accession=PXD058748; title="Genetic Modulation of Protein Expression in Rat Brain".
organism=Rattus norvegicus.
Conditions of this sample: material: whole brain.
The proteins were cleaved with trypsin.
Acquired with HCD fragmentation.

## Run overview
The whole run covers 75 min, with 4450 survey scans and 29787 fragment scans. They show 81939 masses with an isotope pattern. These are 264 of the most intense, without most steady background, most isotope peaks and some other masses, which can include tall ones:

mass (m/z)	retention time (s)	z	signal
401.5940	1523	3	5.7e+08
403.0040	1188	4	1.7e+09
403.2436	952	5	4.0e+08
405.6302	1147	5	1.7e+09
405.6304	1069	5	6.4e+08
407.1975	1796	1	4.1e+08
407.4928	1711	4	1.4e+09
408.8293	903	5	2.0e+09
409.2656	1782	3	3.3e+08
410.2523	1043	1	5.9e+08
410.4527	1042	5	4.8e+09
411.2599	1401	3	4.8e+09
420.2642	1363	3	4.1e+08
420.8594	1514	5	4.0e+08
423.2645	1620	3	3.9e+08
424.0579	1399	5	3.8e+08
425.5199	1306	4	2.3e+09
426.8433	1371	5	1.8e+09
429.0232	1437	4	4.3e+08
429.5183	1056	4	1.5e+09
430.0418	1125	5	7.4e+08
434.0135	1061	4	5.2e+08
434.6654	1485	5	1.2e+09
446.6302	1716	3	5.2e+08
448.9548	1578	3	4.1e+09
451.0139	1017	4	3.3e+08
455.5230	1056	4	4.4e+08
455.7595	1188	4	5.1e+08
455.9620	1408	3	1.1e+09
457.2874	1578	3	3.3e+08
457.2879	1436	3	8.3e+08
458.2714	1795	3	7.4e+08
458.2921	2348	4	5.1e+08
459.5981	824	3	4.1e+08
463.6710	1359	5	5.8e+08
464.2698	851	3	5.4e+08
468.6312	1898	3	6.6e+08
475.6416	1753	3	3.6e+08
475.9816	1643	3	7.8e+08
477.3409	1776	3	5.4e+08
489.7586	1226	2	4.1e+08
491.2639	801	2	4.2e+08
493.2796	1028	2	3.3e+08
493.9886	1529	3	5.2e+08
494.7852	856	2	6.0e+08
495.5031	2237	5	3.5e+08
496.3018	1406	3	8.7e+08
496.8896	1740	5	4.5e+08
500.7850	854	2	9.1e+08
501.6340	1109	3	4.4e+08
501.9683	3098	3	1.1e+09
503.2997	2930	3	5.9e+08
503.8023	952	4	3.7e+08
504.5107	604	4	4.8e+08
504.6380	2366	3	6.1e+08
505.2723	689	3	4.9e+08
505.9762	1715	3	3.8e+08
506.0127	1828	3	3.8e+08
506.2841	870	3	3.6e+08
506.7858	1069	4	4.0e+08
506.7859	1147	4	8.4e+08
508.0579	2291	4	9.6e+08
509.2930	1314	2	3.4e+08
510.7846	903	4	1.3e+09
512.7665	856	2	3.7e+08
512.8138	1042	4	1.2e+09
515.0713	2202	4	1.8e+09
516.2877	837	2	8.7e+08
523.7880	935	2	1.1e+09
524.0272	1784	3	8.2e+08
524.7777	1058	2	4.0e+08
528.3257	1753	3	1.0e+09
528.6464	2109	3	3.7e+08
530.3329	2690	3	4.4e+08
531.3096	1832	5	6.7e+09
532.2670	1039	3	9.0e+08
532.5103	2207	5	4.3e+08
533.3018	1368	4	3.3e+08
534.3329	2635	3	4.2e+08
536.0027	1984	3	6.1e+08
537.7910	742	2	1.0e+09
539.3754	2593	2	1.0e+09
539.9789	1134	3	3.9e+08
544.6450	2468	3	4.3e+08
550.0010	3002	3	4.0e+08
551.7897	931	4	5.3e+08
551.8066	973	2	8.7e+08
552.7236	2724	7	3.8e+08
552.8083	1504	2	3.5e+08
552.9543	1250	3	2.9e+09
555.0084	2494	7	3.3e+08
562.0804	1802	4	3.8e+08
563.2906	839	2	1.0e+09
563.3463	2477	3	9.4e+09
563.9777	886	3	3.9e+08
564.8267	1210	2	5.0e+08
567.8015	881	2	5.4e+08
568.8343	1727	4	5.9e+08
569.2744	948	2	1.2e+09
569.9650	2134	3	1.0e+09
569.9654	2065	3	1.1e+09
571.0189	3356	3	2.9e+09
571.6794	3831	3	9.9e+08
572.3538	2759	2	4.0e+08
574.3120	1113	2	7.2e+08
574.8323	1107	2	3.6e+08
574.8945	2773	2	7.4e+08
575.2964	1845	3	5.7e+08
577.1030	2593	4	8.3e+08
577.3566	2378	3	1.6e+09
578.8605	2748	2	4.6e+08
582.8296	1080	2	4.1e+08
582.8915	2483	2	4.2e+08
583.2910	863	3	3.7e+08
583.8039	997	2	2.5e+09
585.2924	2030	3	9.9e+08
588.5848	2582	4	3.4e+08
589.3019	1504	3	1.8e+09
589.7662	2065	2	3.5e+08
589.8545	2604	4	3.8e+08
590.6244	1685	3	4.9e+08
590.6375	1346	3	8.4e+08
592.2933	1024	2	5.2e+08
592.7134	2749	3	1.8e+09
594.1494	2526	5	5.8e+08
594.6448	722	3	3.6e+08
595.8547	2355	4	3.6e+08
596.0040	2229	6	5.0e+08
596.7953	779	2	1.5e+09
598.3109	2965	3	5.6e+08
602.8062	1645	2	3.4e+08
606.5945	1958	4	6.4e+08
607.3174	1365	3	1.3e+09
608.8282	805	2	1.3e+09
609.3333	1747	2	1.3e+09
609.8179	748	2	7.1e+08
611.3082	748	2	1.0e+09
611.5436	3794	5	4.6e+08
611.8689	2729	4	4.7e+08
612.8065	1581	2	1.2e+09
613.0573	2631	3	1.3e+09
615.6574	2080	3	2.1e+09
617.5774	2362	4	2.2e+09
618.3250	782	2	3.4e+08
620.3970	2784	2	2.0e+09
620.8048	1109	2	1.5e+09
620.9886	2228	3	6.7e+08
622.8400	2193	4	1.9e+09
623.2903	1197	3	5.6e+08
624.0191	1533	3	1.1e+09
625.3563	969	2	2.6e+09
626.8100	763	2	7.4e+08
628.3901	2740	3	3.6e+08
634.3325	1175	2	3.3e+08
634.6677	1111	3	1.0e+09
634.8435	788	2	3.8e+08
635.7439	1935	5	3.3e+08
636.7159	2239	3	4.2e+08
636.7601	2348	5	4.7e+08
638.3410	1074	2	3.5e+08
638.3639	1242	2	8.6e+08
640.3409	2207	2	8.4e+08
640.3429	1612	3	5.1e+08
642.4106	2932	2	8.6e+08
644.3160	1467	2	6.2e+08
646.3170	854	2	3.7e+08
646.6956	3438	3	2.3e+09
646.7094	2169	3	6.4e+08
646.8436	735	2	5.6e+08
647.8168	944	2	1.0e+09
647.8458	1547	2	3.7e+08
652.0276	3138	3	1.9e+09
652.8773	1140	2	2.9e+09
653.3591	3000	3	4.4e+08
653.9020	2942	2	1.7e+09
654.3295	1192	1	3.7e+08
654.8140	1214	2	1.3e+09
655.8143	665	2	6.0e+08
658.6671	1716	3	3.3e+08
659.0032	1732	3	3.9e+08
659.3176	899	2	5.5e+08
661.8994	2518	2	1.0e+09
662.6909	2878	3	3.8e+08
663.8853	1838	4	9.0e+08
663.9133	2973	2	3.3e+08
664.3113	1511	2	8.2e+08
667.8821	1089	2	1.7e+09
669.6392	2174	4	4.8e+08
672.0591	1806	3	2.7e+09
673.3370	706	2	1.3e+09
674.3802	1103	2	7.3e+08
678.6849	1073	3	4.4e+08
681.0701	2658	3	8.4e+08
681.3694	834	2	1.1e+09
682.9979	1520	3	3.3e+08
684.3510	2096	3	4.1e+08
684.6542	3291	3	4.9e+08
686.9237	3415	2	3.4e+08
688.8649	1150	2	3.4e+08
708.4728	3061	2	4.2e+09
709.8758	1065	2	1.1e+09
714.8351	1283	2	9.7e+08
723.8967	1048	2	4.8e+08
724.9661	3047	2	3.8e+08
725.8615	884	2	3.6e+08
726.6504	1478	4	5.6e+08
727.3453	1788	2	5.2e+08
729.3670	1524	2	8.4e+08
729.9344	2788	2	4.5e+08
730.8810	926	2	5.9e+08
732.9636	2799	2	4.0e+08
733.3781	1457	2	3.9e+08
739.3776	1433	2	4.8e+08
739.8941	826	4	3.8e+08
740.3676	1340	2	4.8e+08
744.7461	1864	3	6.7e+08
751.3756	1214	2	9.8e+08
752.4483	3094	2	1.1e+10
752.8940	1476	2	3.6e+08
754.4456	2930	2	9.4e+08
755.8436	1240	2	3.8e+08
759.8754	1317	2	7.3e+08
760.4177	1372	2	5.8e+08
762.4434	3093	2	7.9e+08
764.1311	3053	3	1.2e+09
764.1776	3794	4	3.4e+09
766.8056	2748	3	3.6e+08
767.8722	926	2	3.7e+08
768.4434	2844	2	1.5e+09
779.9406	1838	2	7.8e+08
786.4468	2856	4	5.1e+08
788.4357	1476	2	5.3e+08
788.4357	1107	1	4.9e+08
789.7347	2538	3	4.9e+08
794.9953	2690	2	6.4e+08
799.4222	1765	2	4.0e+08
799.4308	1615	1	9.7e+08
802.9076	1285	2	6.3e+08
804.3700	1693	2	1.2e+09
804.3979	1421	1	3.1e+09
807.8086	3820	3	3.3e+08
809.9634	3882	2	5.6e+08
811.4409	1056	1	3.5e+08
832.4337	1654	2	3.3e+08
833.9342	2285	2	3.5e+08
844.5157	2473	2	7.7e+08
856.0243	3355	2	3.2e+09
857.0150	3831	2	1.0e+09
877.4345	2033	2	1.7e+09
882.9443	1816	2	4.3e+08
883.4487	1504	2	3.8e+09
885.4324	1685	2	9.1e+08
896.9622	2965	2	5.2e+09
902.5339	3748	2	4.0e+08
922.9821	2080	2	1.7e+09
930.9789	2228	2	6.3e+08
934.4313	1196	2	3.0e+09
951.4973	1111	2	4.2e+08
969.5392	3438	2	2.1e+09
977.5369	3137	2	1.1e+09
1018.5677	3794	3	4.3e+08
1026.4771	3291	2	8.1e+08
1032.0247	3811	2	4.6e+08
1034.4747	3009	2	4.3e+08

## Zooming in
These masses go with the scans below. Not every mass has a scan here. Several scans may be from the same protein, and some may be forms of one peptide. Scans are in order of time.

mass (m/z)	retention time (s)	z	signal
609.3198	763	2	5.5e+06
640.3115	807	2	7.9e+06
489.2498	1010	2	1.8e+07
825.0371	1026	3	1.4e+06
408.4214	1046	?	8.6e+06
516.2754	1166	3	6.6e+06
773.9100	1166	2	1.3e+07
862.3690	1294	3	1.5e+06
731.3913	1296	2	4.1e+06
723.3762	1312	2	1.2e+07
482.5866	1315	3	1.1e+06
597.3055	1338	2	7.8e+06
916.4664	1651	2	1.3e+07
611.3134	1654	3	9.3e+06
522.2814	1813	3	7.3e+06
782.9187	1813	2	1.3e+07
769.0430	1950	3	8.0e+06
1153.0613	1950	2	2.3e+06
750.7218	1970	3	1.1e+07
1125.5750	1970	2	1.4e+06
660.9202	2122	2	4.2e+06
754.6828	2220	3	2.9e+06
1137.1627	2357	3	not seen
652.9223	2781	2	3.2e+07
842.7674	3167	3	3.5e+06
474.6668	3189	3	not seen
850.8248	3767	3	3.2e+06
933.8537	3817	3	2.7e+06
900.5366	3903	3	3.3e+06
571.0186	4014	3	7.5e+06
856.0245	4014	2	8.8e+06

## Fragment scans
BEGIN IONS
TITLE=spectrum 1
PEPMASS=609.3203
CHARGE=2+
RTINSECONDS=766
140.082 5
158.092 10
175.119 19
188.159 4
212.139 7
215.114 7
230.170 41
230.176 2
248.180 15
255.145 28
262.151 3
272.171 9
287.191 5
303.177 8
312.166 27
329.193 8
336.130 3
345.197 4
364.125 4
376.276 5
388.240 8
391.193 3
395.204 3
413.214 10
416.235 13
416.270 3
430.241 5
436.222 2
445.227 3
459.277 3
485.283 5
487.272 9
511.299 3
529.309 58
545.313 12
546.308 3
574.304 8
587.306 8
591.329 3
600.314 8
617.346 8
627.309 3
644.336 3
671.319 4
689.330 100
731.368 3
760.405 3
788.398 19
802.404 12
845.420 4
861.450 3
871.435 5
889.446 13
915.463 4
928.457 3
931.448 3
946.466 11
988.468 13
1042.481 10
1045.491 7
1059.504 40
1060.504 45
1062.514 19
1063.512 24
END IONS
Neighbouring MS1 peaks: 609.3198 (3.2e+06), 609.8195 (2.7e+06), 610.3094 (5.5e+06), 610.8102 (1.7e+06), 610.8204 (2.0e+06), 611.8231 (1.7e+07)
Fragment annotation: y1 = 175.119, y2 = 272.171, y3 = 329.193, y4 = 430.241, y5 = 529.309, y6 = 644.336, y7 = 731.368, y8 = 802.404, y9 = 931.448, b1 = 287.191, b2 = 416.235, b3 = 487.272, b4 = 574.304, b5 = 689.330, b6 = 788.398, b7 = 889.446, b8 = 946.466, y1-NH3 = 158.092, y2-NH3 = 255.145, y3-NH3 = 312.166, y4-NH3 = 413.214, y5-H2O = 511.299, y6-NH3 = 627.309, b5-H2O = 671.319, b7-H2O = 871.435, b8-H2O = 928.457, a2 = 388.240, a3 = 459.277, a4 = 546.308, a6 = 760.405, a7 = 861.450, prec-H2O 2+ = 600.314, tag ion = 230.170
Suggested sequence: [+229.1629]-GEASDVTGPR, probability 0.99
Protein: Sodium/potassium/calcium exchanger 2 (Slc24a2, O54701)

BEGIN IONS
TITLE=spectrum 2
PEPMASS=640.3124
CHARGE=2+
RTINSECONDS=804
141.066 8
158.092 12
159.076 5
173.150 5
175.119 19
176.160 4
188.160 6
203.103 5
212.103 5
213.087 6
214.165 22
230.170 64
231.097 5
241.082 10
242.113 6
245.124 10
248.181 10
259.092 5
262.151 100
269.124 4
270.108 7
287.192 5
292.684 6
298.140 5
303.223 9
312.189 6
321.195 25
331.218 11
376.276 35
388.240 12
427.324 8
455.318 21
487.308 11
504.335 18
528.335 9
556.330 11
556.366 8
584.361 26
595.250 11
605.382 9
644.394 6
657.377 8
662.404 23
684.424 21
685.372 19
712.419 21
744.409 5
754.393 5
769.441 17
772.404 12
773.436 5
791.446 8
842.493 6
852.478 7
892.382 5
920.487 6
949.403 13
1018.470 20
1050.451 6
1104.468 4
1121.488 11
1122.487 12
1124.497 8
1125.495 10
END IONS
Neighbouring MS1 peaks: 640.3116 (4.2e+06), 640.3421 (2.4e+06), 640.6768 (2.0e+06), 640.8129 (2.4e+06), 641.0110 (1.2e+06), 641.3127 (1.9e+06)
Fragment annotation: y1 = 175.119, y2 = 262.151, y5 = 595.250, y8 = 892.382, y9 = 949.403, b1 = 331.218, b2 = 388.240, b4 = 556.330, b5 = 685.372, b6 = 772.404, b8 = 1018.470, y1-NH3 = 158.092, y2-NH3 = 245.124, b6-H2O = 754.393, a1 = 303.223, a4 = 528.335, a5 = 657.377, a6 = 744.409, internal PAE = 298.140, tag ion = 230.170
Suggested sequence: [+229.1629]-TGPAESMDSR, probability 0.99
Protein: Signal-induced proliferation-associated 1-like protein 1 (Sipa1l1, O35412)

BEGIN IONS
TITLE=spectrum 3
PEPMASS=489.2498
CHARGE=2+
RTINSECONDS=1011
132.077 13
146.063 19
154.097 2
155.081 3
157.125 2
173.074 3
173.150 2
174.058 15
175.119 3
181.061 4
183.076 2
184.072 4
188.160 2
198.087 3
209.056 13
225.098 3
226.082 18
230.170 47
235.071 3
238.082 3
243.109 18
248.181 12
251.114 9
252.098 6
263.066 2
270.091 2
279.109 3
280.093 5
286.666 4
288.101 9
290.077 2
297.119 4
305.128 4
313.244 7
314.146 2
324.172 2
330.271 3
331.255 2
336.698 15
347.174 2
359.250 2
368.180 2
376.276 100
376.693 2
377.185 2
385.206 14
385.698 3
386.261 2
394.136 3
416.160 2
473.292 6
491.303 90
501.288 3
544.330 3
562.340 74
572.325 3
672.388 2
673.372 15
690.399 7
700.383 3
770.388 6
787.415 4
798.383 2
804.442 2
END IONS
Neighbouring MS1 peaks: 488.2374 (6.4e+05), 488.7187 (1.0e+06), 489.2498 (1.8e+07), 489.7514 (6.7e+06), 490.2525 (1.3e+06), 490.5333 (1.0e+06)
Fragment annotation: y1 = 376.276, y3 = 562.340, y5 = 690.399, y6 = 804.442, b1 = 174.058, b2 = 288.101, b4 = 416.160, y1-NH3 = 359.250, y3-H2O = 544.330, y5-H2O = 672.388, y5-NH3 = 673.372, y5-H2O 2+ = 336.698, y6-NH3 = 787.415, b2-H2O = 270.091, a1 = 146.063, internal NGA = 243.109, tag ion = 230.170
Suggested sequence: [+42.0106]-MNGAGEK[+229.1629], probability 0.90
Protein: Angiomotin-like protein 2 (Amotl2, A0A0G2KAV3)

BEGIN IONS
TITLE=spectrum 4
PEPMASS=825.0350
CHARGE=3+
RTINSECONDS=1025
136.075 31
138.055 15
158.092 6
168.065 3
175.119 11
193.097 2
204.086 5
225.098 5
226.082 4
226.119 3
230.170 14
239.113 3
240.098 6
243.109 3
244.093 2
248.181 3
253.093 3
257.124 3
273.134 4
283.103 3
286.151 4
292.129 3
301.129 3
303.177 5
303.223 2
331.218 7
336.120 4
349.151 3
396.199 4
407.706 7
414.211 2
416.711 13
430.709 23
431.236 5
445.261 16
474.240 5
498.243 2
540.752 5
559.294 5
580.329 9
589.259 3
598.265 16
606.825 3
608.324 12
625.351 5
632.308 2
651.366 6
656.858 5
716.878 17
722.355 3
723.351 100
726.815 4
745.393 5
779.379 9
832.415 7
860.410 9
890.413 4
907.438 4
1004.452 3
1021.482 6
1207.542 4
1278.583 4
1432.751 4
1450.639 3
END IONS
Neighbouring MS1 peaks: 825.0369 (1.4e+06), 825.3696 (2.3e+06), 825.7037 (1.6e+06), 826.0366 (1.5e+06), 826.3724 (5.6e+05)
Fragment annotation: y1 = 175.119, y2 = 303.177, y3 = 431.236, y4 = 559.294, y5 = 722.355, y6 = 779.379, y7 = 907.438, y8 = 1021.482, y10 = 1207.542, y11 = 1278.583, y13 = 1450.639, b1 = 331.218, b2 = 445.261, b3 = 608.324, b4 = 723.351, b5 = 860.410, b5 2+ = 430.709, b7 2+ = 540.752, b8 2+ = 598.265, b11 2+ = 726.815, y1-NH3 = 158.092, y2-NH3 = 286.151, y3-NH3 = 414.211, y7-NH3 = 890.413, y8-NH3 = 1004.452, b8-H2O 2+ = 589.259, a1 = 303.223, a3 = 580.329, a5 = 832.415, internal DH-CO = 225.098, internal EN-H2O = 226.082, internal NQ = 243.109, internal EN = 244.093, internal DH = 253.093, internal QQ = 257.124, internal HY-CO = 273.134, internal YQ = 292.129, internal HY = 301.129, internal YGD = 336.120, internal QGY = 349.151, Imm-Y = 136.075, tag ion = 230.170
Suggested sequence: [+229.1629]-TNYDHYGDAGENQGYQQQR, probability 0.99
Protein: DnaJ homolog subfamily C member 16 (Dnajc16, Q5FVM7)

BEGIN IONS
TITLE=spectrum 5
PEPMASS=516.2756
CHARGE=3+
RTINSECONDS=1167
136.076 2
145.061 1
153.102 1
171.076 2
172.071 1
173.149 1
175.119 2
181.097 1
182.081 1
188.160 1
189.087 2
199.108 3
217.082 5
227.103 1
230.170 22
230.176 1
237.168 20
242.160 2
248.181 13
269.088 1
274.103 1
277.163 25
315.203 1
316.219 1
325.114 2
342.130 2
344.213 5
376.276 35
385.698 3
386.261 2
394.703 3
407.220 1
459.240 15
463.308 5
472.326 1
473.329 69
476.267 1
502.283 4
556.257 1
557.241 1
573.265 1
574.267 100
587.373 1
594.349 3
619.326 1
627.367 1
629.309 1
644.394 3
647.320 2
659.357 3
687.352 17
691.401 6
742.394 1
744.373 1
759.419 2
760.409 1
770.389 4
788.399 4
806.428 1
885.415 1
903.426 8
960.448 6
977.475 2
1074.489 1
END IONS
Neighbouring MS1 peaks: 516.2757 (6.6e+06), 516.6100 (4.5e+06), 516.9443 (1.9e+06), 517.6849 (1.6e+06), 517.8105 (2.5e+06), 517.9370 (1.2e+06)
Fragment annotation: y1 = 376.276, y2 = 473.329, y2 2+ = 237.168, y3 = 587.373, y4 = 644.394, y5 = 759.419, b1 = 344.213, b2 = 459.240, b3 = 574.267, b4 = 687.352, b5 = 788.399, b6 = 903.426, b7 = 960.448, b8 = 1074.489, y4-NH3 = 627.367, y5-NH3 = 742.394, b3-H2O = 556.257, b3-NH3 = 557.241, b5-H2O = 770.389, b6-H2O = 885.415, a1 = 316.219, a4 = 659.357, a5 = 760.409, internal GN = 172.071, internal TD-CO = 189.087, internal TD = 217.082, internal TDG = 274.103, tag ion = 230.170
Suggested sequence: [+229.1629]-NDDITDGNPK[+229.1629], probability 0.99
Protein: Microtubule-actin cross-linking factor 1 (Macf1, D3ZHV2)

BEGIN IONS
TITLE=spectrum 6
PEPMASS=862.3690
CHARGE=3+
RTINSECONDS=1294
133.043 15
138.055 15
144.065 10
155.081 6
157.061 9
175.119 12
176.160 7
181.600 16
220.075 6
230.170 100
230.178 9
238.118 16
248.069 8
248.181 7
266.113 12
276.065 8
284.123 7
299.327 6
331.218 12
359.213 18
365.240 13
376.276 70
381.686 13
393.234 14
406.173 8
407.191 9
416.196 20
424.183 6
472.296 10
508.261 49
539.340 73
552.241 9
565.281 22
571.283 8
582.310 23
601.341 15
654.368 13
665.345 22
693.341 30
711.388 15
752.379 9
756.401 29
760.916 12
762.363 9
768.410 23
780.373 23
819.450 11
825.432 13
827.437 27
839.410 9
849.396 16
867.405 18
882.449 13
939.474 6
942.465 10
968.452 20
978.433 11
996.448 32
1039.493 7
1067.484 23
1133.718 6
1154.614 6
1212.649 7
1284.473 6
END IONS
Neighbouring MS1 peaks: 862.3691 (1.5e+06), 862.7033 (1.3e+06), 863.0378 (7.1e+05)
Fragment annotation: y1 = 376.276, y2 = 539.340, y3 = 654.368, y4 = 711.388, y5 = 768.410, y6 = 825.432, y7 = 882.449, y8 = 939.474, b1 = 393.234, b2 = 508.261, b3 = 565.281, b4 = 693.341, b5 = 780.373, b6 = 867.405, b7 = 996.448, b8 = 1067.484, b5-H2O = 762.363, b6-H2O = 849.396, b7-H2O = 978.433, a1 = 365.240, a4 = 665.345, a5 = 752.379, a6 = 839.410, a7 = 968.452, a8 = 1039.493, internal C[+57.0215]S-CO = 220.075, internal C[+57.0215]S = 248.069, internal C[+57.0215]D = 276.065, Imm-C(cam) = 133.043, tag ion = 230.170
Suggested sequence: [+229.1629]-YDGQSSEAC[+57.0215]SC[+57.0215]DGGGGGGDYK[+229.1629], probability 0.99
Protein: Extracellular sulfatase (Sulf2, A0A8I6A3G4)

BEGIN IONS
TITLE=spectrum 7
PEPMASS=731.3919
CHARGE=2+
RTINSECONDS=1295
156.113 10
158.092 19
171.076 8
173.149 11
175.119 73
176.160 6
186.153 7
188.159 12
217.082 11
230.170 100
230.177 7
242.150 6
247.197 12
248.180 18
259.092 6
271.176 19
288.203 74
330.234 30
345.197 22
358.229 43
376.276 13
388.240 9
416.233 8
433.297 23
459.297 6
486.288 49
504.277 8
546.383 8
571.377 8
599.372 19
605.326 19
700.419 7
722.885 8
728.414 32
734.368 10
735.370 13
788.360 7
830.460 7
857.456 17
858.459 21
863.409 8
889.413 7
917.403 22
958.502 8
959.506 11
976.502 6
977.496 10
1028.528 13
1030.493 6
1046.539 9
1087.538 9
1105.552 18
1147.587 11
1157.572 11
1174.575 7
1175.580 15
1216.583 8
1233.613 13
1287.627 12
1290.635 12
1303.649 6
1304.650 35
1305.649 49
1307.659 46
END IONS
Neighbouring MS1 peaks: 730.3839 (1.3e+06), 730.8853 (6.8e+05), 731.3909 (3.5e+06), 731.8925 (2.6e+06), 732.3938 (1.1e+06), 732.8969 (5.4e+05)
Fragment annotation: y1 = 175.119, y2 = 288.203, y4 = 504.277, y5 = 605.326, y6 = 734.368, y7 = 863.409, y8 = 976.502, b1 = 358.229, b2 = 486.288, b3 = 599.372, b4 = 728.414, b5 = 857.456, b6 = 958.502, b8 = 1174.575, y1-NH3 = 158.092, y2-NH3 = 271.176, a1 = 330.234, a3 = 571.377, a4 = 700.419, internal SE = 217.082, internal QL = 242.150, internal EE = 259.092, tag ion = 230.170
Suggested sequence: [+229.1629]-QQLEETSEIR, probability 0.99
Protein: Microtubule-actin cross-linking factor 1 (Macf1, D3ZHV2)

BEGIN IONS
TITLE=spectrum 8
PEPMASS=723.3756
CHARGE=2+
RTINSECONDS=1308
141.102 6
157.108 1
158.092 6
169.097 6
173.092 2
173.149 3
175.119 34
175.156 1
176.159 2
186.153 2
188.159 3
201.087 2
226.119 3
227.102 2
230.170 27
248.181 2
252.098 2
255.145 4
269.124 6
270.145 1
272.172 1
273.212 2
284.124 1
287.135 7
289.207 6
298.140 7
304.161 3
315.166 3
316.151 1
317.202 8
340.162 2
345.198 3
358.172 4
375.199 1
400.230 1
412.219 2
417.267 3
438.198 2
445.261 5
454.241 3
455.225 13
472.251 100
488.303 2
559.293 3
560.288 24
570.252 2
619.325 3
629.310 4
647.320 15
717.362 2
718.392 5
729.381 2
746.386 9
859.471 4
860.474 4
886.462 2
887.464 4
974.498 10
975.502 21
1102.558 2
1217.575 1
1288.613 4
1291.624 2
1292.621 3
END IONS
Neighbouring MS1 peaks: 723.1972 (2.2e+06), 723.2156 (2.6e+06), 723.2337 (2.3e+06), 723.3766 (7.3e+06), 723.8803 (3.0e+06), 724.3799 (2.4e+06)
Fragment annotation: y1 = 175.119, y2 = 304.161, y3 = 375.199, y4 = 472.251, y8 = 886.462, b1 = 317.202, b2 = 445.261, b3 = 560.288, b4 = 647.320, b5 = 746.386, b6 = 859.471, b7 = 974.498, y1-H2O = 157.108, y1-NH3 = 158.092, y2-NH3 = 287.135, y3-NH3 = 358.172, y4-H2O = 454.241, y4-NH3 = 455.225, y5-NH3 = 570.252, b4-H2O = 629.310, a1 = 289.207, a2 = 417.267, a4 = 619.325, a5 = 718.392, internal PA-CO = 141.102, internal PA = 169.097, internal AE-CO = 173.092, internal AE = 201.087, internal DPA = 284.124, internal PAE = 298.140, tag ion = 230.170
Suggested sequence: [+229.1629]-SQDSVLDPAER, probability 0.99
Protein: Microtubule-actin cross-linking factor 1 (Macf1, D3ZHV2)

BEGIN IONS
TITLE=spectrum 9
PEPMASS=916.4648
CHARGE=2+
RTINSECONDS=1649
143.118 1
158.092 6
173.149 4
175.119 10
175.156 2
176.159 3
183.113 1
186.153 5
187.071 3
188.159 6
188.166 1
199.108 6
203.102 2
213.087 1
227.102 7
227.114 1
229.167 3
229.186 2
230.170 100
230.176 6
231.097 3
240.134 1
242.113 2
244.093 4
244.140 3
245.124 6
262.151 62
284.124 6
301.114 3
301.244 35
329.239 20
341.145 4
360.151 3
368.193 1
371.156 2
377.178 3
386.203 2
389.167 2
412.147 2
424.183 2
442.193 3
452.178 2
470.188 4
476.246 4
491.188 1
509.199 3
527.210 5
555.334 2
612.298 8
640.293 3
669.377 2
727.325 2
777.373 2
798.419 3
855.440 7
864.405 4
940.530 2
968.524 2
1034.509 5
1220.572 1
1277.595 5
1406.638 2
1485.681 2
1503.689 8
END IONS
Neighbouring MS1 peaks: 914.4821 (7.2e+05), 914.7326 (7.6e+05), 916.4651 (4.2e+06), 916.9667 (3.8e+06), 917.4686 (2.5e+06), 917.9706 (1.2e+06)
Fragment annotation: y1 = 175.119, y2 = 262.151, y3 = 377.178, y4 = 476.246, y7 = 777.373, y8 = 864.405, y10 = 1034.509, y12 = 1220.572, y13 = 1277.595, y14 = 1406.638, y15 = 1503.689, b1 = 329.239, b3 = 555.334, b5 = 669.377, b6 = 798.419, b7 = 855.440, b8 = 968.524, y1-NH3 = 158.092, y2-H2O = 244.140, y2-NH3 = 245.124, y3-NH3 = 360.151, y15-H2O = 1485.681, a1 = 301.244, a8 = 940.530, internal EG = 187.071, internal PE-CO = 199.108, internal TE-CO = 203.102, internal TE-H2O = 213.087, internal PE = 227.102, internal TE = 231.097, internal EGG = 244.093, internal PEG = 284.124, internal GGEG = 301.114, internal PEGG = 341.145, internal SATE = 389.167, internal PEGGE = 470.188, internal PEGGEG = 527.210, tag ion = 230.170
Suggested sequence: [+229.1629]-VPEGGEGISATEVDSR, probability 0.99
Protein: Microtubule-actin cross-linking factor 1 (Macf1, D3ZHV2)

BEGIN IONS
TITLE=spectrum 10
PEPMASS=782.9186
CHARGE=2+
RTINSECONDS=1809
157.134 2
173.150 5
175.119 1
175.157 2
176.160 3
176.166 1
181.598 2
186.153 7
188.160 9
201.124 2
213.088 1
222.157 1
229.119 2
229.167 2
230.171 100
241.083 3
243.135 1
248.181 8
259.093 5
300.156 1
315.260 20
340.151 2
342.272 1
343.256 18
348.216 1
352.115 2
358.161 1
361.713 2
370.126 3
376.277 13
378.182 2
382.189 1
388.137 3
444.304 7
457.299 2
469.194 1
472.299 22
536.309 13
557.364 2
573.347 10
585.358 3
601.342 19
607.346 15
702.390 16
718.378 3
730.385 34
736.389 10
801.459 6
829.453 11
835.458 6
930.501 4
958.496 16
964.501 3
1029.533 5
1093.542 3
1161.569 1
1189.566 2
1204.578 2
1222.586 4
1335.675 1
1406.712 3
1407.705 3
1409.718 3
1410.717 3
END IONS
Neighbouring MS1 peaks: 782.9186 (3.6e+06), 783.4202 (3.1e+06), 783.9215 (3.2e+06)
Fragment annotation: y1 = 376.277, y2 = 536.309, y3 = 607.346, y4 = 736.389, y5 = 835.458, y6 = 964.501, y7 = 1093.542, y8 = 1222.586, b1 = 343.256, b2 = 472.299, b3 = 601.342, b4 = 730.385, b5 = 829.453, b6 = 958.496, b7 = 1029.533, b8 = 1189.566, y4-H2O = 718.378, y8-H2O = 1204.578, a1 = 315.260, a2 = 444.304, a3 = 573.347, a4 = 702.390, a5 = 801.459, a6 = 930.501, a8 = 1161.569, internal EV-CO = 201.124, internal EV = 229.119, internal EE-H2O = 241.083, internal EE = 259.093, internal VEA = 300.156, internal EEV-H2O = 340.151, internal EEV = 358.161, internal EEE-H2O = 370.126, internal EEE = 388.137, tag ion = 230.171
Suggested sequence: [+229.1629]-IEEEVEAC[+57.0215]K[+229.1629], probability 0.99
Protein: Microtubule-actin cross-linking factor 1 (Macf1, D3ZHV2)

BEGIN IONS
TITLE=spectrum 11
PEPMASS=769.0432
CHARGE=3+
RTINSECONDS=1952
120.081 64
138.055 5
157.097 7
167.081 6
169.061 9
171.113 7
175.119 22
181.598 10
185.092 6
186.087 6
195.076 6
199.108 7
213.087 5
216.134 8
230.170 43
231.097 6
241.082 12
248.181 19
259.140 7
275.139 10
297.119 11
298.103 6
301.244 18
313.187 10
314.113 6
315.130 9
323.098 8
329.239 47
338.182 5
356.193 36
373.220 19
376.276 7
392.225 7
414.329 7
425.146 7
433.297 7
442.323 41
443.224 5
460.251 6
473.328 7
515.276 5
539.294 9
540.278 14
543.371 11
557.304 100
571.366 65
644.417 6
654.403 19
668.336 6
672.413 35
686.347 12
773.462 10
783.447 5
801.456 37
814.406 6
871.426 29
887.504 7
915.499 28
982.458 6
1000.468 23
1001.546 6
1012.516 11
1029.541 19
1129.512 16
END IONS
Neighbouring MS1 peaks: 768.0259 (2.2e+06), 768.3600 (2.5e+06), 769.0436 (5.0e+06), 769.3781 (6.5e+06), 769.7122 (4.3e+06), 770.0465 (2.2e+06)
Fragment annotation: y1 = 175.119, y3 = 373.220, y4 = 460.251, y5 = 557.304, y6 = 686.347, y7 = 814.406, y8 = 871.426, y9 = 1000.468, y10 = 1129.512, b1 = 329.239, b2 = 442.323, b3 = 571.366, b4 = 672.413, b5 = 801.456, b6 = 915.499, b7 = 1029.541, y2-NH3 = 259.140, y3-NH3 = 356.193, y4-NH3 = 443.224, y5-H2O = 539.294, y5-NH3 = 540.278, y6-H2O = 668.336, y9-H2O = 982.458, b4-H2O = 654.403, b5-H2O = 783.447, b7-NH3 = 1012.516, a1 = 301.244, a2 = 414.329, a3 = 543.371, a4 = 644.417, a5 = 773.462, a6 = 887.504, a7 = 1001.546, internal PS-CO = 157.097, internal PS-H2O = 167.081, internal PT-CO = 171.113, internal PS = 185.092, internal GQ = 186.087, internal PT = 199.108, internal ET-H2O = 213.087, internal ET = 231.097, internal EGQ-H2O = 297.119, internal EGQ = 315.130, Imm-F = 120.081, tag ion = 230.170
Suggested sequence: [+229.1629]-VLETENNFEEGQEPSPTR, probability 0.99
Protein: Microtubule-actin cross-linking factor 1 (Macf1, D3ZHV2)

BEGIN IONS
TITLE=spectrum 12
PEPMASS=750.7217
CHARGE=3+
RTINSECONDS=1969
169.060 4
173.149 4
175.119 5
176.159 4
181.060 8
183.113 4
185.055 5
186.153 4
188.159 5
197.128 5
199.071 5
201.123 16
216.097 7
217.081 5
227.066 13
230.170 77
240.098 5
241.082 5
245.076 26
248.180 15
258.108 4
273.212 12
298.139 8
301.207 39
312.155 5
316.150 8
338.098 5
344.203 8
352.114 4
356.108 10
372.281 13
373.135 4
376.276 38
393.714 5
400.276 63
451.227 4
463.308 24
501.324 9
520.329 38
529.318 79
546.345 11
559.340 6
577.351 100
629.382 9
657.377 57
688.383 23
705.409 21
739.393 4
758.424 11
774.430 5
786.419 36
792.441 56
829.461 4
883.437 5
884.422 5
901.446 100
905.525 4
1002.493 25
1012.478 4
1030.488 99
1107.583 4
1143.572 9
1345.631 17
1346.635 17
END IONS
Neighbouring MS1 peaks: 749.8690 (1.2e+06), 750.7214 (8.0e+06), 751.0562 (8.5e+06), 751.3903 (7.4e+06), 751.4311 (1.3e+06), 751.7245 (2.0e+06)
Fragment annotation: y1 = 376.276, y2 = 463.308, y3 = 520.329, y4 = 577.351, y5 = 705.409, y6 = 792.441, y7 = 905.525, y9 = 1107.583, b1 = 301.207, b2 = 400.276, b3 = 529.318, b4 = 657.377, b5 = 786.419, b6 = 901.446, b7 = 1030.488, b8 = 1143.572, b10 = 1345.631, y4-H2O = 559.340, y5-NH3 = 688.383, y5-H2O 2+ = 344.203, y6-H2O = 774.430, b6-H2O = 883.437, b6-NH3 = 884.422, b7-H2O = 1012.478, a1 = 273.212, a2 = 372.281, a3 = 501.324, a4 = 629.382, a5 = 758.424, a7 = 1002.493, internal LS-H2O = 183.113, internal LS = 201.123, internal SQ = 216.097, internal ED-CO = 217.081, internal ED-H2O = 227.066, internal EQ-H2O = 240.098, internal ED = 245.076, internal EQ = 258.108, internal LSD-H2O = 298.139, internal LSD = 316.150, internal QED = 373.135, tag ion = 230.170, b10 isotope = 1346.635
Suggested sequence: [+229.1629]-AVEQEDELSDISQGGSK[+229.1629], probability 0.99
Protein: C-Jun-amino-terminal kinase-interacting protein 4 (Spag9, A0A0G2K6E8)

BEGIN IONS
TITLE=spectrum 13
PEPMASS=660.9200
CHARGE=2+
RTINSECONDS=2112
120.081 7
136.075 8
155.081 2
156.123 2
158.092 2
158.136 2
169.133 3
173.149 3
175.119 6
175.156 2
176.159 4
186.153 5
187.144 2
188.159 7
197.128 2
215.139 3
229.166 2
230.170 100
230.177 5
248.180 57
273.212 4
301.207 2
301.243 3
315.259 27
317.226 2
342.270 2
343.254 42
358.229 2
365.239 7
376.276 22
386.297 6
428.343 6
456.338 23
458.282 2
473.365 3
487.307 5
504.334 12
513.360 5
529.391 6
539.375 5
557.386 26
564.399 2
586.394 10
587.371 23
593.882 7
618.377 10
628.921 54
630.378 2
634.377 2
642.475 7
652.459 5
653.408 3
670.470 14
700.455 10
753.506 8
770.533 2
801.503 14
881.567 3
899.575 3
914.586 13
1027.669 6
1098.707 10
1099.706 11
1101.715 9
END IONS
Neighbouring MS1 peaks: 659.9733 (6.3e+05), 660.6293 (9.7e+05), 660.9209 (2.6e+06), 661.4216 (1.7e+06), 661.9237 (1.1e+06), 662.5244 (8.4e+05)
Fragment annotation: y1 = 376.276, y2 = 504.334, b1 = 343.254, b2 = 456.338, b3 = 557.386, b4 = 670.470, y2-NH3 = 487.307, y3-CH4SO = 587.371, y4-CH4SO = 700.455, y5-CH4SO = 801.503, y6-CH4SO = 914.586, b3-H2O = 539.375, b4-H2O = 652.459, b5-CH4SO = 753.506, b6-CH4SO = 881.567, a1 = 315.259, a2 = 428.343, a3 = 529.391, a4 = 642.475, prec-CH4SO 2+ = 628.921, tag ion = 230.170
Suggested sequence: [+229.1629]-LLTLM[+15.9949]QK[+229.1629], probability 0.99
Protein: Uridine 5'-monophosphate synthase (Umps, A0ABK0M2N2)

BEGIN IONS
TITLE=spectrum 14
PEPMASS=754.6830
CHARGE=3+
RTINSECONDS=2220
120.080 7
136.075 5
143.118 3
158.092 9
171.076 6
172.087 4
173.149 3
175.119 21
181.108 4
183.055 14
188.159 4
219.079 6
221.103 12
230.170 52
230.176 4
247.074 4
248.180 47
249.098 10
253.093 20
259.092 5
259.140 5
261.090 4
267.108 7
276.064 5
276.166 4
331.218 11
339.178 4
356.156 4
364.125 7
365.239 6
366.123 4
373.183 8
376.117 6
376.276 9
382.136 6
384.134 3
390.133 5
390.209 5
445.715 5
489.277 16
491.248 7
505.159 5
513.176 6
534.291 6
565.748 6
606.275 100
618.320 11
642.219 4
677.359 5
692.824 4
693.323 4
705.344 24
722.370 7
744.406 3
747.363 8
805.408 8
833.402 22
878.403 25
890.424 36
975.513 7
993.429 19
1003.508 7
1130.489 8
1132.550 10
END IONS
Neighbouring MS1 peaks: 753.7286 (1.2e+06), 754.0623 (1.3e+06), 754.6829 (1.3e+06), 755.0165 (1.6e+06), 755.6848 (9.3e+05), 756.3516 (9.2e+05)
Fragment annotation: y1 = 175.119, y2 = 276.166, y3 = 390.209, y4 = 489.277, y5 = 618.320, y6 = 747.363, y7 = 878.403, y8 = 993.429, y9 = 1130.489, y9 2+ = 565.748, b1 = 331.218, b2 = 491.248, b3 = 606.275, b4 = 705.344, b5 = 833.402, b6 = 890.424, b7 = 1003.508, b8 = 1132.550, b10 2+ = 692.824, y1-NH3 = 158.092, y2-NH3 = 259.140, y3-NH3 = 373.183, a5 = 805.408, a7 = 975.513, internal DM-CO = 219.079, internal DM = 247.074, internal EH-H2O = 249.098, internal HD = 253.093, internal EE = 259.092, internal ME = 261.090, internal EH = 267.108, internal C[+57.0215]D = 276.064, internal EHD-H2O = 364.125, internal DME = 376.117, internal EHD = 382.136, internal HDM = 384.134, internal MEE = 390.133, internal DMEE = 505.159, internal EHDM = 513.176, tag ion = 230.170, b10 2+ isotope = 693.323
Suggested sequence: [+229.1629]-TC[+57.0215]DVQGLEHDMEEVNTR, probability 0.99
Protein: Microtubule-actin cross-linking factor 1 (Macf1, D3ZHV2)

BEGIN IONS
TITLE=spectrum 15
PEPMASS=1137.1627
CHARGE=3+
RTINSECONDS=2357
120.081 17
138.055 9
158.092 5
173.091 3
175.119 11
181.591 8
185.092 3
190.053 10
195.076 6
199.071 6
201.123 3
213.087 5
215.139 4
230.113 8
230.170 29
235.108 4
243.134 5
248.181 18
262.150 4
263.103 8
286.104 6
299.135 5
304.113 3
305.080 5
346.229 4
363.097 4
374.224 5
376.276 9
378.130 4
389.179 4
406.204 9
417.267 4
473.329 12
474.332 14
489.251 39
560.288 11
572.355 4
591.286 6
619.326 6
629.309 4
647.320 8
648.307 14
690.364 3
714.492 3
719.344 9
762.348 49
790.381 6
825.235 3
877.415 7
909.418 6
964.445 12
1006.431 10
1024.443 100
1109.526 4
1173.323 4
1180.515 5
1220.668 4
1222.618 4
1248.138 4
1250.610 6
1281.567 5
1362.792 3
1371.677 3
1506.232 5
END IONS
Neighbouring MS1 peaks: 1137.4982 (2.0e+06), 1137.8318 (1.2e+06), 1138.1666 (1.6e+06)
Fragment annotation: y1 = 175.119, y2 = 262.150, y4 = 406.204, y6 = 591.286, y7 = 648.307, y8 = 719.344, y9 = 790.381, y10 = 877.415, y11 = 964.445, y13 = 1180.515, y14 = 1281.567, b2 = 374.224, b3 = 489.251, b4 = 560.288, b5 = 647.320, b6 = 762.348, b7 = 909.418, b8 = 1024.443, b10 = 1250.610, y1-NH3 = 158.092, y4-NH3 = 389.179, b5-H2O = 629.309, b8-H2O = 1006.431, a2 = 346.229, a5 = 619.326, a10 = 1222.618, internal LE-CO = 215.139, internal TQ = 230.113, internal DF-CO = 235.108, internal LE = 243.134, internal DF = 263.103, internal SDT-H2O = 286.104, internal SDT = 304.113, internal C[+57.0215]SD = 363.097, internal DFD = 378.130, Imm-F = 120.081, tag ion = 230.170
Suggested sequence: [+229.1629]-GSDASDFDLLETQSAC[+57.0215]SDTSESSAAGGQGSSR, probability 0.99
Protein: Microtubule-actin cross-linking factor 1 (Macf1, D3ZHV2)

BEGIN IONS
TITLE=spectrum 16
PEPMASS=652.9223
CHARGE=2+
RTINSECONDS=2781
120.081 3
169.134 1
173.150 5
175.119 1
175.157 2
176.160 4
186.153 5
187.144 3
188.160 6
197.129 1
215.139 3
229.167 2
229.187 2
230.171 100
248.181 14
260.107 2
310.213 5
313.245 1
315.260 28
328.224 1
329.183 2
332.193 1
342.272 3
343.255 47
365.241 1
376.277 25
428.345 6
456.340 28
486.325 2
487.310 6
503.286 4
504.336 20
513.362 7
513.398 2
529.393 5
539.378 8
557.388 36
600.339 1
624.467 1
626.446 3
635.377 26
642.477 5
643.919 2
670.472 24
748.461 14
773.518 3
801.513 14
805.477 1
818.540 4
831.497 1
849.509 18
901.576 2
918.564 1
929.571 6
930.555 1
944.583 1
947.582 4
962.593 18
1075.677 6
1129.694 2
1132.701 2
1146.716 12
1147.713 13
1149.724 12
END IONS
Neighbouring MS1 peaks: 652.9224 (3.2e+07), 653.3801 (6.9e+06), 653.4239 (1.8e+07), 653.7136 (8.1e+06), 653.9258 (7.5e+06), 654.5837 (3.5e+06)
Against scan 13, the neutral mass is about 16.00 Da lighter. Recurring here: that scan's b1, b2, b3, b4, y1 and y2.
Fragment annotation: y1 = 376.277, y2 = 504.336, y3 = 635.377, y4 = 748.461, y5 = 849.509, y6 = 962.593, b1 = 343.255, b2 = 456.340, b3 = 557.388, b4 = 670.472, b5 = 801.513, b6 = 929.571, y2-H2O = 486.325, y2-NH3 = 487.310, y5-H2O = 831.497, y6-H2O = 944.583, b3-H2O = 539.378, a1 = 315.260, a2 = 428.345, a3 = 529.393, a4 = 642.477, a5 = 773.518, a6 = 901.576, prec-H2O 2+ = 643.919, internal LT-CO = 187.144, internal LT-H2O = 197.129, internal LT = 215.139, internal MQ = 260.107, internal LTL-H2O = 310.213, internal LTL = 328.224, tag ion = 230.171
Suggested sequence: [+229.1629]-LLTLMQK[+229.1629], probability 0.99
Protein: Uridine 5'-monophosphate synthase (Umps, A0ABK0M2N2)

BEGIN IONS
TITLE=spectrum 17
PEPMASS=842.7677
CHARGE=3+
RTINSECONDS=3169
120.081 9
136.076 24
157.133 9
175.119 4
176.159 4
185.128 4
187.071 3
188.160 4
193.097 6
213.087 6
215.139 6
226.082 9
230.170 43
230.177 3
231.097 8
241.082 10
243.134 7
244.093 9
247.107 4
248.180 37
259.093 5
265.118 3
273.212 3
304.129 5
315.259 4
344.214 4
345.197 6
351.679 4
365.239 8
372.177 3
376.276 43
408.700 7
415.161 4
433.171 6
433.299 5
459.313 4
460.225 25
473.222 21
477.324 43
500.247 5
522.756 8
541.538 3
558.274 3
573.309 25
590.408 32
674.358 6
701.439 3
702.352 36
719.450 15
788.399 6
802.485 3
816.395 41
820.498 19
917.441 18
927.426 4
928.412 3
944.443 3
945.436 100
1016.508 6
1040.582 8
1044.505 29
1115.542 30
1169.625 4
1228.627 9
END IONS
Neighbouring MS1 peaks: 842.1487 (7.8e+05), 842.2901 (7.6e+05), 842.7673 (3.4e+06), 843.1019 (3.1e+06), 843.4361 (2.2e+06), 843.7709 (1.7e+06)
Fragment annotation: y1 = 376.276, y2 = 477.324, y3 = 590.408, y4 = 719.450, y5 = 820.498, y7 = 1040.582, y8 = 1169.625, b1 = 345.197, b2 = 460.225, b3 = 573.309, b4 = 702.352, b5 = 816.395, b6 = 945.436, b7 = 1044.505, b8 = 1115.542, b9 = 1228.627, y2-H2O = 459.313, y4-H2O = 701.439, y5-H2O = 802.485, b6-H2O = 927.426, b6-NH3 = 928.412, a4 = 674.358, a5 = 788.399, a6 = 917.441, a7 = 1016.508, internal AL-CO = 157.133, internal AL = 185.128, internal EG = 187.071, internal TE-H2O = 213.087, internal LT = 215.139, internal EN-H2O = 226.082, internal TE = 231.097, internal EE-H2O = 241.082, internal LE = 243.134, internal EN = 244.093, internal YT-H2O = 247.107, internal EE = 259.093, internal YT = 265.118, internal LEE = 372.177, Imm-Y = 136.076, tag ion = 230.170
Suggested sequence: [+229.1629]-DDLENEVALEEGYTELTK[+229.1629], probability 0.99
Protein: Proenkephalin-B (Pdyn, A6HQ68)

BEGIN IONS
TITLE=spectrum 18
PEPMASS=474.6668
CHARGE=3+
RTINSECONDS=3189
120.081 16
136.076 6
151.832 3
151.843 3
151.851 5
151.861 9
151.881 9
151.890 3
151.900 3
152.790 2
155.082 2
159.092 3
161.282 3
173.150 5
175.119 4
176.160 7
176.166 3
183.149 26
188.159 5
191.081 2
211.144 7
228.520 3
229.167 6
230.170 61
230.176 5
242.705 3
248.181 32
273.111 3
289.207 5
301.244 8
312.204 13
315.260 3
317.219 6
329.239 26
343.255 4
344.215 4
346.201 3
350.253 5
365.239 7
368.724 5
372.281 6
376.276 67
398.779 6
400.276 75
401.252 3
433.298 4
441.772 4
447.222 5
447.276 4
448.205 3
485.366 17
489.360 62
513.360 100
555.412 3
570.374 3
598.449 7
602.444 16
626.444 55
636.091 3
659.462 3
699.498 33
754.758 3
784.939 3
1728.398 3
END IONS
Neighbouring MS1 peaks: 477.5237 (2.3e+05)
Fragment annotation: y1 = 376.276, y2 = 489.360, y3 = 602.444, y4 = 699.498, y4 2+ = 350.253, y5 2+ = 398.779, b1 = 329.239, b2 = 400.276, b3 = 513.360, b4 = 626.444, a1 = 301.244, a2 = 372.281, a3 = 485.366, a4 = 598.449, internal LP-CO = 183.149, internal LP = 211.144, tag ion = 230.170
Suggested sequence: [+229.1629]-VALLPPILK[+229.1629], probability 0.99
Protein: Capping protein regulator and myosin 1 linker 1 (Carmil1, A0A8I6A2B1)

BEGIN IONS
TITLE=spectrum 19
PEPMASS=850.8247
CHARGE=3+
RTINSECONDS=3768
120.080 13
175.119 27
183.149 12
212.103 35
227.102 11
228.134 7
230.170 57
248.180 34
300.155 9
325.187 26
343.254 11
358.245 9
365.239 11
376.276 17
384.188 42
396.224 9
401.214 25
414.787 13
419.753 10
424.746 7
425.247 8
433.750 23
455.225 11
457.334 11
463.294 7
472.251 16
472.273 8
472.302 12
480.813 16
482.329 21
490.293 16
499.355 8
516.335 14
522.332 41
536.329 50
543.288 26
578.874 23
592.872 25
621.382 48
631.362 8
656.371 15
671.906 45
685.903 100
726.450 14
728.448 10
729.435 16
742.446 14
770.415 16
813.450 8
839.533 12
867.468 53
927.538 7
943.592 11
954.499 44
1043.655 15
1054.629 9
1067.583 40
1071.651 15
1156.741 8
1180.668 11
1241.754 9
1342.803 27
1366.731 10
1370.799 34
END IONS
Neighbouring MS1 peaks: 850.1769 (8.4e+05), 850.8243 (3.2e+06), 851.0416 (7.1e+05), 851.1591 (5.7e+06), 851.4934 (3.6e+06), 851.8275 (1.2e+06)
Fragment annotation: y1 = 175.119, y3 = 401.214, y4 = 472.251, y5 = 543.288, y6 = 656.371, y7 = 770.415, y8 = 867.468, y9 = 954.499, y10 = 1067.583, y11 = 1180.668, y13 = 1366.731, b1 = 343.254, b2 = 499.355, b6 = 943.592, b6 2+ = 472.302, b7 = 1071.651, b7 2+ = 536.329, b8 2+ = 592.872, b9 = 1241.754, b9 2+ = 621.382, b10 = 1370.799, b10 2+ = 685.903, b11 2+ = 742.446, y3-NH3 = 384.188, y4-NH3 = 455.225, b2-NH3 = 482.329, b4-NH3 = 726.450, b5-NH3 = 839.533, b6-H2O 2+ = 463.294, b7-NH3 = 1054.629, a7 = 1043.655, a10 = 1342.803, internal PN = 212.103, internal PE = 227.102, internal NL = 228.134, internal LGE = 300.155, internal PNL = 325.187, internal PNLA = 396.224, Imm-F = 120.080, tag ion = 230.170
Suggested sequence: [+229.1629]-LRPFLSQLGEILSPNLAAPER, probability 0.99
Protein: Rho guanine nucleotide exchange factor 1 (Arhgef1, Q9Z1I6)

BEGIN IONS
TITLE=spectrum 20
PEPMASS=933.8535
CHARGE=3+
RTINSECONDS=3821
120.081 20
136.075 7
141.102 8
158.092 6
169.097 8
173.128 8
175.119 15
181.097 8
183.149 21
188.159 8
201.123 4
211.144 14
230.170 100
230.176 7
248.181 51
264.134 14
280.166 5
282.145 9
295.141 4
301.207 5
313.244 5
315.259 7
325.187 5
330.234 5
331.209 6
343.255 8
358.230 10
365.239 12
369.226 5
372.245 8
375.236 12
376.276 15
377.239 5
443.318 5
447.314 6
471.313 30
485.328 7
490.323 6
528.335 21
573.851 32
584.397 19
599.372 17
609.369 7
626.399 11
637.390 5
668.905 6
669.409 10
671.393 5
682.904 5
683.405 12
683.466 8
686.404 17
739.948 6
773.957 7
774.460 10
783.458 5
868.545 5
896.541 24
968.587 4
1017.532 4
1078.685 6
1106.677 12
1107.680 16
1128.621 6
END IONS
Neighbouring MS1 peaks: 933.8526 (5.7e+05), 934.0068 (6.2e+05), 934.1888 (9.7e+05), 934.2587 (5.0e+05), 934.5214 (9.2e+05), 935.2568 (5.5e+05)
Fragment annotation: y1 = 175.119, y3 = 375.236, y9 = 1017.532, b1 = 343.255, b6 2+ = 573.851, b7 2+ = 609.369, b8 2+ = 682.904, y1-NH3 = 158.092, b10-H2O 2+ = 773.957, a1 = 315.259, Imm-F = 120.081, tag ion = 230.170, b10-H2O 2+ isotope = 774.460
Suggested sequence: [+229.1629]-LSK[+229.1629]PFDAFLSFALANTQDTVR, probability 0.90
Protein: DnaJ homolog subfamily C member 16 (Dnajc16, Q5FVM7)

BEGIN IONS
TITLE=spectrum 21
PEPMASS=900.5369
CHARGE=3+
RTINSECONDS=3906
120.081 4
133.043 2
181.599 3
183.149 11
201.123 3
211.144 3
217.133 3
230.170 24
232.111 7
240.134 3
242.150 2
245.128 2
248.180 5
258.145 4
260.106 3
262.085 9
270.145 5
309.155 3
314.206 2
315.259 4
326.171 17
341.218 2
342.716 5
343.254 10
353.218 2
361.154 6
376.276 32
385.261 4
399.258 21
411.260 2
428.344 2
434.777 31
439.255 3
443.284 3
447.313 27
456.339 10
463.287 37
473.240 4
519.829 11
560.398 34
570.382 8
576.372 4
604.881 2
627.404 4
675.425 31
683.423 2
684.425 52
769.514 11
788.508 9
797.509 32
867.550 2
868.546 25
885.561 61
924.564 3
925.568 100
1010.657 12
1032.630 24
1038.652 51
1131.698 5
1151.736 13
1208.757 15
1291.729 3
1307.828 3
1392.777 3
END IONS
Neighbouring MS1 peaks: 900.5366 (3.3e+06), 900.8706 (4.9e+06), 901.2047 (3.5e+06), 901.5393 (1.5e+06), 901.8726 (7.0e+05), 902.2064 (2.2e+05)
Fragment annotation: y1 = 376.276, y2 = 447.313, y3 = 560.398, y4 = 675.425, y5 = 788.508, y6 = 885.561, y6 2+ = 443.284, y7 = 1032.630, y8 = 1131.698, y9 = 1291.729, y10 = 1392.777, b1 = 343.254, b2 = 456.339, b3 = 570.382, b4 = 627.404, b5 = 684.425, b6 = 797.509, b7 = 868.546, b8 = 925.568, b9 = 1038.652, b10 = 1151.736, b11 = 1208.757, b12 = 1307.828, y6-H2O = 867.550, a1 = 315.259, a2 = 428.344, a6 = 769.514, a9 = 1010.657, internal PI-CO = 183.149, internal VT = 201.123, internal PI = 211.144, internal FP-CO = 217.133, internal C[+57.0215]V-CO = 232.111, internal GVT-H2O = 240.134, internal GIA = 242.150, internal FP = 245.128, internal GVT = 258.145, internal C[+57.0215]V = 260.106, internal TC[+57.0215] = 262.085, internal PID = 326.171, internal GLIG = 341.218, internal VTC[+57.0215] = 361.154, internal PIDL = 439.255, internal FPID = 473.240, Imm-F = 120.081, Imm-C(cam) = 133.043, tag ion = 230.170
Suggested sequence: [+229.1629]-LINGGIAGLIGVTC[+57.0215]VFPIDLAK[+229.1629], probability 0.99
Protein: Mitochondrial glutamate carrier 1 (Slc25a22, A0A0G2K5L2)

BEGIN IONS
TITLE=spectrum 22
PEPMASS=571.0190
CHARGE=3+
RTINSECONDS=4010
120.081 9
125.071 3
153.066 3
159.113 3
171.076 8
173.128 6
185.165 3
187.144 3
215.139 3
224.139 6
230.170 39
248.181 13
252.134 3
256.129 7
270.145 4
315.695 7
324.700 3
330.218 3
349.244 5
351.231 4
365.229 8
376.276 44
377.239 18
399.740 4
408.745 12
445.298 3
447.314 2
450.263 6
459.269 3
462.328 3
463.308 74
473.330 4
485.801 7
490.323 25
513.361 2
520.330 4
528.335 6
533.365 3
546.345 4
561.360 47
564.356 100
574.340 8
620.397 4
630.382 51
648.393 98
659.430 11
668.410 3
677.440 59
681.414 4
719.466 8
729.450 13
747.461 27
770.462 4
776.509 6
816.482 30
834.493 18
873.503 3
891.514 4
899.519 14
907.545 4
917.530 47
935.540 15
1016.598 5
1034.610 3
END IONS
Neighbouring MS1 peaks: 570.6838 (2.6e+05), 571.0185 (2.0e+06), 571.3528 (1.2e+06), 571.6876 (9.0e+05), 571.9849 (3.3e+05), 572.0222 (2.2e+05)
Fragment annotation: y1 = 376.276, y2 = 463.308, y3 = 564.356, y4 = 677.440, y5 = 776.509, b1 = 377.239, b2 = 490.323, b3 = 561.360, b4 = 648.393, b5 = 747.461, b6 = 834.493, b7 = 935.540, b8 = 1034.610, y2-H2O = 445.298, y3-H2O = 546.345, y4-H2O = 659.430, y4-H2O 2+ = 330.218, b4-H2O = 630.382, b5-H2O = 729.450, b6-H2O = 816.482, b7-H2O = 917.530, b8-H2O = 1016.598, a1 = 349.244, a2 = 462.328, a3 = 533.365, a4 = 620.397, a5 = 719.466, a7 = 907.545, internal LT-CO = 187.144, internal LT = 215.139, Imm-F = 120.081, tag ion = 230.170
Suggested sequence: [+229.1629]-FLASVSTVLTSK[+229.1629], probability 0.99
Protein: Hemoglobin subunit alpha-1/2 (Hba1, P01946) (or a close relative)

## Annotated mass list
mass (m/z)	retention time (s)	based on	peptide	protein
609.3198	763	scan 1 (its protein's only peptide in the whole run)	[+229.1629]-GEASDVTGPR	Slc24a2 (rests on one peptide)
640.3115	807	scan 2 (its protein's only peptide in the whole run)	[+229.1629]-TGPAESMDSR	Sipa1l1 (rests on one peptide)
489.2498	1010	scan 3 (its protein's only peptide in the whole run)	[+42.0106]-MNGAGEK[+229.1629]	Amotl2 (rests on one peptide)
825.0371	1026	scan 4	[+229.1629]-TNYDHYGDAGENQGYQQQR	Dnajc16
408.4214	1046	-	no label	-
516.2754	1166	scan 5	[+229.1629]-NDDITDGNPK[+229.1629]	Macf1
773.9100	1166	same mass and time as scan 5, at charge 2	[+229.1629]-NDDITDGNPK[+229.1629]	Macf1
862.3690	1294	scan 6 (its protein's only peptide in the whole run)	[+229.1629]-YDGQSSEAC[+57.0215]SC[+57.0215]DGGGGGGDYK[+229.1629]	Sulf2 (rests on one peptide)
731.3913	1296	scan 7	[+229.1629]-QQLEETSEIR	Macf1
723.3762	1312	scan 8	[+229.1629]-SQDSVLDPAER	Macf1
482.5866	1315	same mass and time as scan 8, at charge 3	[+229.1629]-SQDSVLDPAER	Macf1
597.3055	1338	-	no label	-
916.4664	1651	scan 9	[+229.1629]-VPEGGEGISATEVDSR	Macf1
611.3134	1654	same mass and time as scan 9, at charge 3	[+229.1629]-VPEGGEGISATEVDSR	Macf1
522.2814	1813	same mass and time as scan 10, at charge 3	[+229.1629]-IEEEVEAC[+57.0215]K[+229.1629]	Macf1
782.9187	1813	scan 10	[+229.1629]-IEEEVEAC[+57.0215]K[+229.1629]	Macf1
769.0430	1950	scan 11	[+229.1629]-VLETENNFEEGQEPSPTR	Macf1
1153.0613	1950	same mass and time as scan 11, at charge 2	[+229.1629]-VLETENNFEEGQEPSPTR	Macf1
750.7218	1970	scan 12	[+229.1629]-AVEQEDELSDISQGGSK[+229.1629]	Spag9
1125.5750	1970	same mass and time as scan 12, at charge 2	[+229.1629]-AVEQEDELSDISQGGSK[+229.1629]	Spag9
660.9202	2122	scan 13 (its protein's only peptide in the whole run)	[+229.1629]-LLTLM[+15.9949]QK[+229.1629]	Umps (rests on one peptide)
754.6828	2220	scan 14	[+229.1629]-TC[+57.0215]DVQGLEHDMEEVNTR	Macf1
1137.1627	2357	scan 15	[+229.1629]-GSDASDFDLLETQSAC[+57.0215]SDTSESSAAGGQGSSR	Macf1
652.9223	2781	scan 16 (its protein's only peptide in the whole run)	[+229.1629]-LLTLMQK[+229.1629]	Umps (rests on one peptide)
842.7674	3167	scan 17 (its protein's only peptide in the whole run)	[+229.1629]-DDLENEVALEEGYTELTK[+229.1629]	Pdyn (rests on one peptide)
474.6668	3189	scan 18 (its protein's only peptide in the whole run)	[+229.1629]-VALLPPILK[+229.1629]	Carmil1 (rests on one peptide)
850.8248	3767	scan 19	[+229.1629]-LRPFLSQLGEILSPNLAAPER	Arhgef1
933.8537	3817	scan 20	[+229.1629]-LSK[+229.1629]PFDAFLSFALANTQDTVR	Dnajc16
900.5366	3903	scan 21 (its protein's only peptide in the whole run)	[+229.1629]-LINGGIAGLIGVTC[+57.0215]VFPIDLAK[+229.1629]	Slc25a22 (rests on one peptide)
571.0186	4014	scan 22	[+229.1629]-FLASVSTVLTSK[+229.1629]	Hba1 (or a close relative)
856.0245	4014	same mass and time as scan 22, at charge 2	[+229.1629]-FLASVSTVLTSK[+229.1629]	Hba1 (or a close relative)

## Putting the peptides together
- Scans 4 and 20: 2 peptides of DnaJ homolog subfamily C member 16 (Dnajc16, Q5FVM7). These scans cover residues 87-105 and 395-415 of its 771 residues.
- Scans 5, 7, 8, 9, 10, 11, 14 and 15: 8 peptides of Microtubule-actin cross-linking factor 1 (Macf1, D3ZHV2). These scans cover residues 57-67, 158-167, 300-315, 1018-1026, 1882-1899, 2659-2668, 3241-3257 and 5371-5402 of its 5430 residues.